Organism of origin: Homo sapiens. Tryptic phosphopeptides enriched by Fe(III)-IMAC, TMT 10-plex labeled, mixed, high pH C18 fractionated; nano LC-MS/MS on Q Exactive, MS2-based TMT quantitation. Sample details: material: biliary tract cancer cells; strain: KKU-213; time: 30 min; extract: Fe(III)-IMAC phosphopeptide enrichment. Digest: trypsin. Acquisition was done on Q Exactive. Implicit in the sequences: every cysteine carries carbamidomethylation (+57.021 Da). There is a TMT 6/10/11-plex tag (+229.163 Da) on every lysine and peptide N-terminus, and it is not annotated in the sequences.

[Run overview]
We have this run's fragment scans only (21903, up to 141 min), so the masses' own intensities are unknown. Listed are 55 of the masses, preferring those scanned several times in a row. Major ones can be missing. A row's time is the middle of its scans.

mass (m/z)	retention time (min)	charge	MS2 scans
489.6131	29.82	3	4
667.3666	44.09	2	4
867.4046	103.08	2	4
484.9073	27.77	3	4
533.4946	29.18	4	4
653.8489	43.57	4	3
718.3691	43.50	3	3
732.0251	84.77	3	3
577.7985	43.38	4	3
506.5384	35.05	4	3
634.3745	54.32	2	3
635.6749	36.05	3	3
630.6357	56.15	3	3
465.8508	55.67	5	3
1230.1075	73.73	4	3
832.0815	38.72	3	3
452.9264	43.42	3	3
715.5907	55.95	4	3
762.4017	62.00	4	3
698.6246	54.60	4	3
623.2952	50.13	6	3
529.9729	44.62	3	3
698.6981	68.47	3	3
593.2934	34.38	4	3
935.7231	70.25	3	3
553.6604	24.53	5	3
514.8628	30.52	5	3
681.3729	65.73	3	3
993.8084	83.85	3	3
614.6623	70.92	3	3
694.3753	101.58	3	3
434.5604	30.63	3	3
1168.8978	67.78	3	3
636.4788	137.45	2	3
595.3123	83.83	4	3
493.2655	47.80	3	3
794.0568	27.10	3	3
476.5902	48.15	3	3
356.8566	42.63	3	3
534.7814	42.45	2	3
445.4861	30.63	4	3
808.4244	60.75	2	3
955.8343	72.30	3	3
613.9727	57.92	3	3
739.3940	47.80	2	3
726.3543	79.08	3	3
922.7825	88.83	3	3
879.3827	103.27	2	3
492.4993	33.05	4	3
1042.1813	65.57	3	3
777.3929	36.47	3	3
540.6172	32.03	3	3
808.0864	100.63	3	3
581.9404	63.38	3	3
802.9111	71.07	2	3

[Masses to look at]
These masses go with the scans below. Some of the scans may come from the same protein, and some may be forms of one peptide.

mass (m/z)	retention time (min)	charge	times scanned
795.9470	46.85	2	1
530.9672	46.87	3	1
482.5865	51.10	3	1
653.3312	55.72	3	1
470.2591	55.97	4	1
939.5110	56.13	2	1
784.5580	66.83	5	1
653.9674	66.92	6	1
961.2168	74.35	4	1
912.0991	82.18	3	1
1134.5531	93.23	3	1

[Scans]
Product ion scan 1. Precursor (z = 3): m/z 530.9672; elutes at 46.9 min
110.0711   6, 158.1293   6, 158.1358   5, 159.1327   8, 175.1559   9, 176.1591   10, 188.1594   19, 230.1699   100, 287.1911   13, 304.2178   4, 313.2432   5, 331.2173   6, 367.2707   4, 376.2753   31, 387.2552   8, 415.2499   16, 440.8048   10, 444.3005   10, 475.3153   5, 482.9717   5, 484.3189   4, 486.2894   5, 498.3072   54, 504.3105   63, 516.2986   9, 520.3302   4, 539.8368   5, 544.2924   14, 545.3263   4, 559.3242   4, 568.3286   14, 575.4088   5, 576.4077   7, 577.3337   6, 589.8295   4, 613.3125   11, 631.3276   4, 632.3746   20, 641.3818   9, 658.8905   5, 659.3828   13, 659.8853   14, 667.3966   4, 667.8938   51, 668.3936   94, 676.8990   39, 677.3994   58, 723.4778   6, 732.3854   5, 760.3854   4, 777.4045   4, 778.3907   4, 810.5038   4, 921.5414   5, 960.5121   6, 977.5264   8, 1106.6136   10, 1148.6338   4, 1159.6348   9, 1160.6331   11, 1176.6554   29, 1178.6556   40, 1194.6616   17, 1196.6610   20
Assignments:
230.1699  whole tag
287.1911  b(1)
367.2707  y(2)++
376.2753  y(1)
387.2552  a(2)
415.2499  b(2)
440.8048  y(3)++
475.3153  y(4)-H3PO4++
498.3072  parent-H3PO4+++
516.2986  a(3)
539.8368  y(5)-H3PO4++
544.2924  b(3)
559.3242  b(6)-H3PO4++
613.3125  b(4)-H3PO4
760.3854  b(5)-H3PO4
Plausible peptides:
* GQES(ph)FKK	99%
From: Nucleophosmin (NPM1, P06748)

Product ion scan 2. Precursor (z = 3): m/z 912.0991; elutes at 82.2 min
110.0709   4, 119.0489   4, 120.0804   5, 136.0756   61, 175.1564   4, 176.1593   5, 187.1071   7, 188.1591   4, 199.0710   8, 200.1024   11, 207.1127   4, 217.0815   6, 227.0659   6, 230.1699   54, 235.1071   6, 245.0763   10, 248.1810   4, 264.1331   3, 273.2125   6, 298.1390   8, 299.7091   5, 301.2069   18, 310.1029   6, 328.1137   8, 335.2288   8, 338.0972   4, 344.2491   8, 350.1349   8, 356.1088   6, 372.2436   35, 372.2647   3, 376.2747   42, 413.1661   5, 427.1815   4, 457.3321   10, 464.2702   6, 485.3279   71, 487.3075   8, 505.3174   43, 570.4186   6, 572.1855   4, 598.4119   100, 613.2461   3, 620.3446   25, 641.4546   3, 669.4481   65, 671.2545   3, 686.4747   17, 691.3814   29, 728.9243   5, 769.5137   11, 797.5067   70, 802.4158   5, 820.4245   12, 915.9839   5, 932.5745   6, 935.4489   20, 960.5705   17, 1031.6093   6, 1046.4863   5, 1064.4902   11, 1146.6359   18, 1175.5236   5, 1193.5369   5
Assignments:
136.0756  immonium Y
200.1024  int(AQ)
207.1127  int(YA-CO)
217.0815  int(DE-CO)
227.0659  int(DE-H2O)
230.1699  whole tag
235.1071  int(YA)
245.0763  int(DE)
273.2125  a(1)
301.2069  b(1)
344.2491  a(2)
350.1349  int(YAD)
372.2436  b(2)
376.2747  y(1)
457.3321  a(3)
485.3279  b(3)
487.3075  y(2)-H2O
505.3174  y(2)
570.4186  a(4)
598.4119  b(4)
620.3446  y(3)
641.4546  a(5)
669.4481  b(5)
691.3814  y(4)
769.5137  a(6)
797.5067  b(6)
802.4158  y(5)-H2O
820.4245  y(5)
932.5745  a(7)
935.4489  y(6)
960.5705  b(7)
1031.6093  b(8)
1046.4863  y(7)-H2O
1064.4902  y(7)
1146.6359  b(9)
1175.5236  y(8)-H2O
1193.5369  y(8)
Plausible peptides:
* AALLAQYADVT(ph)DEEDEADEK	99%
From: Coiled-coil domain-containing protein 43 (CCDC43, Q96MW1)

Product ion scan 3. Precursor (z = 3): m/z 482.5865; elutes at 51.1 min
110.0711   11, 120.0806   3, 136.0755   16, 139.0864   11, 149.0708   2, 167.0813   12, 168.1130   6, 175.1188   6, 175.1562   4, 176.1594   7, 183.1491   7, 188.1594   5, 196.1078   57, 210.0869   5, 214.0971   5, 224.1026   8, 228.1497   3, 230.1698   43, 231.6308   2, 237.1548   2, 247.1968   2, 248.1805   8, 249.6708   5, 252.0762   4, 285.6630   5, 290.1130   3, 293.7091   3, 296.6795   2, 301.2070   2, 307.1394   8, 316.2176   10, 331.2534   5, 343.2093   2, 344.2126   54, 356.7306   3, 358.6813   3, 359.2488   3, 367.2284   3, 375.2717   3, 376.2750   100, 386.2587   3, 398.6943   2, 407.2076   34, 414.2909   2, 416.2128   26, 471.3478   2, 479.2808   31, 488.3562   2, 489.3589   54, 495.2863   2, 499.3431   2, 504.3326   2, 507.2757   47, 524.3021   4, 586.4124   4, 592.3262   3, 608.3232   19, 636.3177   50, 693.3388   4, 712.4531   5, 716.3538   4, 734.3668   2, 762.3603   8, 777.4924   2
Assignments:
136.0755  immonium Y
230.1698  whole tag
293.7091  y(3)++
316.2176  a(1)
344.2126  b(1)
356.7306  y(5)-H3PO4++
359.2488  y(1)-NH3
376.2750  y(1)
471.3478  y(2)-H2O
479.2808  a(2)
489.3589  y(2)
507.2757  b(2)
586.4124  y(3)
608.3232  a(3)
636.3177  b(3)
693.3388  b(4)
712.4531  y(5)-H3PO4
762.3603  b(5)-H3PO4
Plausible peptides:
* NYEGS(ph)PIK	99%
From: Nucleophosmin (NPM1, P06748)

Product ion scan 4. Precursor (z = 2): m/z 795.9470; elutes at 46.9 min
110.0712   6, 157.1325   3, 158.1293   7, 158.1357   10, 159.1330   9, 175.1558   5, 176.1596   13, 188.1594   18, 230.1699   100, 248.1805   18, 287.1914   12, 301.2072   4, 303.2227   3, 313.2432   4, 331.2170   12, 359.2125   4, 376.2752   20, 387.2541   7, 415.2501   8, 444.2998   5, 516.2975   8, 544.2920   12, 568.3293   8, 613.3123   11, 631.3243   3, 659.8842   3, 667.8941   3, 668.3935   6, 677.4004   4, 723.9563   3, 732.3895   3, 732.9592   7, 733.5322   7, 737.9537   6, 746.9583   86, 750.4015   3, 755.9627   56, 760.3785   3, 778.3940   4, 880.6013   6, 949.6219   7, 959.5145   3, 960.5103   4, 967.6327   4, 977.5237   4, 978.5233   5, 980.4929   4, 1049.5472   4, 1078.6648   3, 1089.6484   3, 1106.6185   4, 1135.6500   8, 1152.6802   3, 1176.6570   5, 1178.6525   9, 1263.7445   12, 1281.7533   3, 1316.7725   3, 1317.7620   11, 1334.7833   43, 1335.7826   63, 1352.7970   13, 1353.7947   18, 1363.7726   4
The same neutral mass as scan 1, at another charge and at about the same time. Shared peaks include that scan's b(1), b(2), b(3) and y(1).
Assignments:
230.1699  whole tag
287.1914  b(1)
376.2752  y(1)
387.2541  a(2)
415.2501  b(2)
516.2975  a(3)
544.2920  b(3)
613.3123  b(4)-H3PO4
733.5322  y(2)
746.9583  parent-H3PO4++
760.3785  b(5)-H3PO4
880.6013  y(3)
949.6219  y(4)-H3PO4
1078.6648  y(5)-H3PO4
Plausible peptides:
* GQES(ph)FKK	99%
From: Nucleophosmin (NPM1, P06748)

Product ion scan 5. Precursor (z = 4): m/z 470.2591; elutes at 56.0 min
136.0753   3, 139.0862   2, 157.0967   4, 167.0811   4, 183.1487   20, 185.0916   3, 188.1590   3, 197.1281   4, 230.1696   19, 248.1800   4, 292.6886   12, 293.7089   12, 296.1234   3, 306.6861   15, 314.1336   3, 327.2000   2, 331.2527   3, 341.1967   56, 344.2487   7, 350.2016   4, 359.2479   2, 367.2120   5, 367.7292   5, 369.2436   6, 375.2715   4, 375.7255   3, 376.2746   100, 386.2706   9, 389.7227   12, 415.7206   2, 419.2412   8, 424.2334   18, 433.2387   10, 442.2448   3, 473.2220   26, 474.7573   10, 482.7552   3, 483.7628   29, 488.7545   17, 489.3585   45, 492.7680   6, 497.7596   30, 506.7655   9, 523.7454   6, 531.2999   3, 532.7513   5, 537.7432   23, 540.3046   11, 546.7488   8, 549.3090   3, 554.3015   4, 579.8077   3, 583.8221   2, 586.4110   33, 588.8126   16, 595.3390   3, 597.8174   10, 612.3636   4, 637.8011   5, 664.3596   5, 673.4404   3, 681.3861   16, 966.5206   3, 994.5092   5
Assignments:
157.0967  int(PS-CO)
167.0811  int(PS-H2O)
185.0916  int(PS)
230.1696  whole tag
293.7089  y(3)++
296.1234  int(PSE-H2O)
306.6861  b(3)++
314.1336  int(PSE)
341.1967  b(4)-H3PO4++
359.2479  y(1)-NH3
376.2746  y(1)
386.2706  b(1)
389.7227  b(5)-H3PO4++
433.2387  b(6)-H3PO4++
473.2220  b(6)-H2O++
489.3585  y(2)
497.7596  b(7)-H3PO4++
537.7432  b(7)-H2O++
546.7488  b(7)++
554.3015  b(8)-H3PO4++
586.4110  y(3)
595.3390  b(3)-NH3
597.8174  b(9)-H3PO4++
612.3636  b(3)
637.8011  b(9)-H2O++
673.4404  y(4)
681.3861  b(4)-H3PO4
994.5092  b(7)-H3PO4
Plausible peptides:
* RPES(ph)PSEISPIK	99%
From: Wings apart-like protein homolog (WAPL, Q7Z5K2)

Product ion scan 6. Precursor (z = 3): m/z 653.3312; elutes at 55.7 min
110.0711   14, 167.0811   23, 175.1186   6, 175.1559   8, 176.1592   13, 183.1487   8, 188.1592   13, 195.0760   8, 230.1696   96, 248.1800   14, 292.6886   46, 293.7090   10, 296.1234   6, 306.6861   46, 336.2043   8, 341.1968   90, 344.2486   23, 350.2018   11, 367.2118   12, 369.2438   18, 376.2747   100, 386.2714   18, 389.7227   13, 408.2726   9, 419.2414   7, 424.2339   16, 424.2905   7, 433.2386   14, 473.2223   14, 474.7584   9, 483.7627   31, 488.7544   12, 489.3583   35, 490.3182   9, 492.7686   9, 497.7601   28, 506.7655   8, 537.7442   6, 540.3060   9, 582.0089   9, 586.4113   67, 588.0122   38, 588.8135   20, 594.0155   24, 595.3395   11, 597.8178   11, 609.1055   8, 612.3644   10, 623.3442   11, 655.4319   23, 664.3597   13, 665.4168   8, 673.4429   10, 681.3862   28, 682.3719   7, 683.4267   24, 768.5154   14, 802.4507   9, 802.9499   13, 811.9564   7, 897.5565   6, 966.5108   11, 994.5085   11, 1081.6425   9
Against scan 5, this peptide measures about 79.96 Da heavier. Shared peaks include scan 5's b(1), b(3), b(3)++, y(1), y(2), y(3) and y(3)++.
Assignments:
230.1696  whole tag
293.7090  y(3)++
306.6861  b(3)++
341.1968  b(4)-H3PO4++
376.2747  y(1)
386.2714  b(1)
389.7227  b(5)-H3PO4++
433.2386  b(6)-H3PO4++
473.2223  b(6)-H2O++
489.3583  y(2)
497.7601  b(7)-H3PO4++
537.7442  b(7)-H2O++
586.4113  y(3)
595.3395  b(3)-NH3
612.3644  b(3)
655.4319  y(4)-H3PO4
681.3862  b(4)-H3PO4
768.5154  y(5)-H3PO4
897.5565  y(6)-H3PO4
994.5085  b(7)-H3PO4
1081.6425  y(8)-H3PO4
Plausible peptides:
* RPES(ph)PSEIS(ph)PIK	98%
From: Wings apart-like protein homolog (WAPL, Q7Z5K2)

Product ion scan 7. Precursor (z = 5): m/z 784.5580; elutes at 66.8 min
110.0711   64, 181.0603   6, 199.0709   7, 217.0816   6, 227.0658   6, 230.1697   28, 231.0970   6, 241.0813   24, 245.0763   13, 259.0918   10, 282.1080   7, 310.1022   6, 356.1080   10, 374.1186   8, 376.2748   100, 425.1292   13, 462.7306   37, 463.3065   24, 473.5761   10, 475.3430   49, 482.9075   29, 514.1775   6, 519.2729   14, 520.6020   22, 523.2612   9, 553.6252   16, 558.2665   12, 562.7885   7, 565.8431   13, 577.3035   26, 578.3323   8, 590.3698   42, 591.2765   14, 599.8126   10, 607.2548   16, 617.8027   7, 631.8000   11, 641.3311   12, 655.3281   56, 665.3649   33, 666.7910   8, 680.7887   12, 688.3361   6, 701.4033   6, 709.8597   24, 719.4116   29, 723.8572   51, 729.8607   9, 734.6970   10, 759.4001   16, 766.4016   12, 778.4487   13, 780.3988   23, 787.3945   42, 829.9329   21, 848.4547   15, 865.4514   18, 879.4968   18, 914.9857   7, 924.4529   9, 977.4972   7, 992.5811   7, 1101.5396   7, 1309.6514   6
Assignments:
110.0711  immonium H
217.0816  int(ED-CO)
227.0658  int(ED-H2O)
230.1697  whole tag
231.0970  int(EE-CO)
241.0813  int(EE-H2O)
245.0763  int(ED)
259.0918  int(EE)
356.1080  int(EED-H2O)
374.1186  int(EED)
376.2748  y(1)
462.7306  b(7)++
475.3430  y(2)
482.9075  b(12)+++
519.2729  b(8)++
520.6020  b(13)+++
553.6252  b(14)+++
562.7885  b(9)++
577.3035  b(15)+++
590.3698  y(3)
591.2765  b(4)
655.3281  b(11)++
701.4033  y(4)-H2O
719.4116  y(4)
723.8572  b(12)++
734.6970  b(19)+++
759.4001  a(6)
780.3988  b(13)++
787.3945  b(6)
829.9329  b(14)++
848.4547  y(5)
865.4514  b(15)++
914.9857  b(16)++
924.4529  b(7)
977.4972  y(6)
1101.5396  b(19)++
1309.6514  b(11)
Plausible peptides:
* CGSGPVHISGQHLVAVEEDAES(ph)EDEEEEDVK	99%
From: Nucleophosmin (NPM1, P06748)

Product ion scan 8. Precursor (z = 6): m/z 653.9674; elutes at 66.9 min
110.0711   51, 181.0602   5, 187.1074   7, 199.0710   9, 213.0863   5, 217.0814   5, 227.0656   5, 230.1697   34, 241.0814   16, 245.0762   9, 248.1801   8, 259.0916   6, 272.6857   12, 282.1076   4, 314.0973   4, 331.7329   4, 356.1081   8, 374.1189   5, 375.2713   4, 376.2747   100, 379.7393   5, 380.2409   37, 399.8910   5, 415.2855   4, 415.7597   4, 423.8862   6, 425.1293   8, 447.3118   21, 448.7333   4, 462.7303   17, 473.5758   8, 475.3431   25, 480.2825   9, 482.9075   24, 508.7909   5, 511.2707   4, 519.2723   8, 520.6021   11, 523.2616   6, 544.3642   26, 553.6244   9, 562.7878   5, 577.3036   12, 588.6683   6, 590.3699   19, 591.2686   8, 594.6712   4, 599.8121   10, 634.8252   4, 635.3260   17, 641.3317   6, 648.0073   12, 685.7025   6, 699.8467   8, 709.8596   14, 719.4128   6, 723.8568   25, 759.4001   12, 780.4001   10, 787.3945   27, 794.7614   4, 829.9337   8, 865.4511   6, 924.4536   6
The same neutral mass as scan 7, at another charge and at about the same time. Recurring here: scan 7's b(14)++, b(14)+++, b(15)++, b(15)+++, y(1), y(2), y(3) and y(4).
Assignments:
110.0711  immonium H
217.0814  int(ED-CO)
227.0656  int(ED-H2O)
230.1697  whole tag
241.0814  int(EE-H2O)
245.0762  int(ED)
259.0916  int(EE)
356.1081  int(EED-H2O)
374.1189  int(EED)
376.2747  y(1)
462.7303  b(7)++
475.3431  y(2)
482.9075  b(12)+++
519.2723  b(8)++
520.6021  b(13)+++
553.6244  b(14)+++
562.7878  b(9)++
577.3036  b(15)+++
590.3699  y(3)
591.2686  b(4)
719.4128  y(4)
723.8568  b(12)++
759.4001  a(6)
780.4001  b(13)++
787.3945  b(6)
829.9337  b(14)++
865.4511  b(15)++
924.4536  b(7)
Plausible peptides:
* CGSGPVHISGQHLVAVEEDAES(ph)EDEEEEDVK	90%
From: Nucleophosmin (NPM1, P06748)

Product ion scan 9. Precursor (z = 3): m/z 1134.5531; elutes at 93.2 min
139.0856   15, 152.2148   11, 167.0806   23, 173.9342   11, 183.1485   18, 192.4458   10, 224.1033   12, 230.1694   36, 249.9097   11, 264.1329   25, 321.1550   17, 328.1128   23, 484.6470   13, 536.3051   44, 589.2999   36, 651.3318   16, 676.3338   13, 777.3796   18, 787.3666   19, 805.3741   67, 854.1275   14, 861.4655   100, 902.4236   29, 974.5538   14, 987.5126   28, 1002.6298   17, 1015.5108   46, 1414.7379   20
Assignments:
230.1694  whole tag
328.1128  int(PDD)
536.3051  y(2)
589.2999  b(3)
651.3318  y(3)
676.3338  b(4)
777.3796  a(5)
787.3666  b(5)-H2O
805.3741  b(5)
861.4655  y(5)
902.4236  b(6)
974.5538  y(6)
987.5126  a(7)
1015.5108  b(7)
1414.7379  y(10)
Plausible peptides:
* TEESEPLPSCPGS(ph)PPLPDDLLPLDCK	60%
* TEESEPLPS(ph)CPGSPPLPDDLLPLDCK	25%
From: STAGA complex 65 subunit gamma (SUPT7L, O94864)

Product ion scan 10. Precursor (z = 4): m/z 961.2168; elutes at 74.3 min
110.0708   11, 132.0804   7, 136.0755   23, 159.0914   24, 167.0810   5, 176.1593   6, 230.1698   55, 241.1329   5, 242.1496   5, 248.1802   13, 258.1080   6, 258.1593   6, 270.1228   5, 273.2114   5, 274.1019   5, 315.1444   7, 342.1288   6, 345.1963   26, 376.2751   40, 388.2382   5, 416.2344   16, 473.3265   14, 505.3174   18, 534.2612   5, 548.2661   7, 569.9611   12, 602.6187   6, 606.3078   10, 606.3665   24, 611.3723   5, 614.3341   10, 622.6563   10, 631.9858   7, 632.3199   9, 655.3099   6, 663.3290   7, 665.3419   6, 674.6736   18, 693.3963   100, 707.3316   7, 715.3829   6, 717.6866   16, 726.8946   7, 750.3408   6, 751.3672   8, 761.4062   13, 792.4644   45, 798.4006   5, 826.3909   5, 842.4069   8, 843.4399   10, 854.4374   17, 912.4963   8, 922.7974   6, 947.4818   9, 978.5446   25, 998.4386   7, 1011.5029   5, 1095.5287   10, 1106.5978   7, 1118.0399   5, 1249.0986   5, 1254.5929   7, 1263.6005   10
Assignments:
110.0708  immonium H
159.0914  immonium W
230.1698  whole tag
242.1496  int(IQ)
258.1080  int(QE)
274.1019  int(SGE)
315.1444  int(WQ)
345.1963  b(1)
376.2751  y(1)
388.2382  a(2)
416.2344  b(2)
505.3174  y(2)
548.2661  b(8)++
602.6187  b(12)+++
606.3665  y(3)
614.3341  b(4)
693.3963  y(4)
707.3316  b(14)+++
715.3829  b(5)
726.8946  b(9)++
750.3408  b(15)+++
761.4062  b(10)-H3PO4++
792.4644  y(5)
843.4399  b(6)
854.4374  b(12)-H3PO4++
947.4818  b(13)-H3PO4++
978.5446  y(6)
1011.5029  b(14)-H3PO4++
1095.5287  b(8)
1106.5978  y(7)
Plausible peptides:
* DAPTTQHDKS(ph)GEWQETSGEIQWVSTEK	99%
From: Wings apart-like protein homolog (WAPL, Q7Z5K2)

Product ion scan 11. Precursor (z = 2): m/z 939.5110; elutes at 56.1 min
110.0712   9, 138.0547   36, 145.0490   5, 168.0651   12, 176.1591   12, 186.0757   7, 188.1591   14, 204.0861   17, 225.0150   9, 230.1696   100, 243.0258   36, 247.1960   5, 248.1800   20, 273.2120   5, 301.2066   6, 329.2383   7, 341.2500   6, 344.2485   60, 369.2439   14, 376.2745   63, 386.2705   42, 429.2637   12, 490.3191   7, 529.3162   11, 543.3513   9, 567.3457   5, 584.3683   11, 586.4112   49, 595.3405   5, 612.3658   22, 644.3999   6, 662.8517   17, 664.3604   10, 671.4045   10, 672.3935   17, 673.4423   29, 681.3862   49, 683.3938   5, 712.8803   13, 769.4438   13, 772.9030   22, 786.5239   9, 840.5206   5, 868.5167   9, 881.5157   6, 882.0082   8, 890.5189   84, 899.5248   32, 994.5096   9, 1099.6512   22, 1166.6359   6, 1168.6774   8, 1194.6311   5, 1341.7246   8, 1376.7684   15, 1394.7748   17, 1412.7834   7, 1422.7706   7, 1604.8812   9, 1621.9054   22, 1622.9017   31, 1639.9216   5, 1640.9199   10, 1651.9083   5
The same neutral mass as scan 5, at another charge and at about the same time. Shared peaks include scan 5's b(1), b(3), y(1), y(3) and y(4).
Assignments:
230.1696  whole tag
376.2745  y(1)
386.2705  b(1)
584.3683  a(3)
586.4112  y(3)
595.3405  b(3)-NH3
612.3658  b(3)
673.4423  y(4)
681.3862  b(4)-H3PO4
786.5239  y(5)
890.5189  parent-H3PO4++
994.5096  b(7)-H3PO4
1099.6512  y(8)
1168.6774  y(9)-H3PO4
1194.6311  b(9)-H3PO4
1394.7748  y(11)-H3PO4
Plausible peptides:
* RPES(ph)PSEISPIK	99%
From: Wings apart-like protein homolog (WAPL, Q7Z5K2)

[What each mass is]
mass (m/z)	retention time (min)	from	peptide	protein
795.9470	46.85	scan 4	GQES(ph)FKK	NPM1
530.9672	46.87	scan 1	GQES(ph)FKK	NPM1
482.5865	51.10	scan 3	NYEGS(ph)PIK	NPM1
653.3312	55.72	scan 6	RPES(ph)PSEIS(ph)PIK	WAPL
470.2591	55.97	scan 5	RPES(ph)PSEISPIK	WAPL
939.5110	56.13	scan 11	RPES(ph)PSEISPIK	WAPL
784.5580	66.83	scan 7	CGSGPVHISGQHLVAVEEDAES(ph)EDEEEEDVK	NPM1
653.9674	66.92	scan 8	CGSGPVHISGQHLVAVEEDAES(ph)EDEEEEDVK	NPM1
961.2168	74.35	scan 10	DAPTTQHDKS(ph)GEWQETSGEIQWVSTEK	WAPL
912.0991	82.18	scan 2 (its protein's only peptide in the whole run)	AALLAQYADVT(ph)DEEDEADEK	CCDC43 (rests on one peptide)
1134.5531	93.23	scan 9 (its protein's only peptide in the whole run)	TEESEPLPSCPGS(ph)PPLPDDLLPLDCK (site uncertain)	SUPT7L (rests on one peptide)

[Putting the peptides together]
- Scans 1, 3, 4, 7 and 8: 3 peptides of Nucleophosmin (NPM1, P06748). These scans cover residues 66-73, 104-134 and 224-230 of its 294 residues.
- Scans 5, 6, 10 and 11: 2 peptides of Wings apart-like protein homolog (WAPL, Q7Z5K2). These scans cover residues 218-229 and 1060-1086 of its 1190 residues.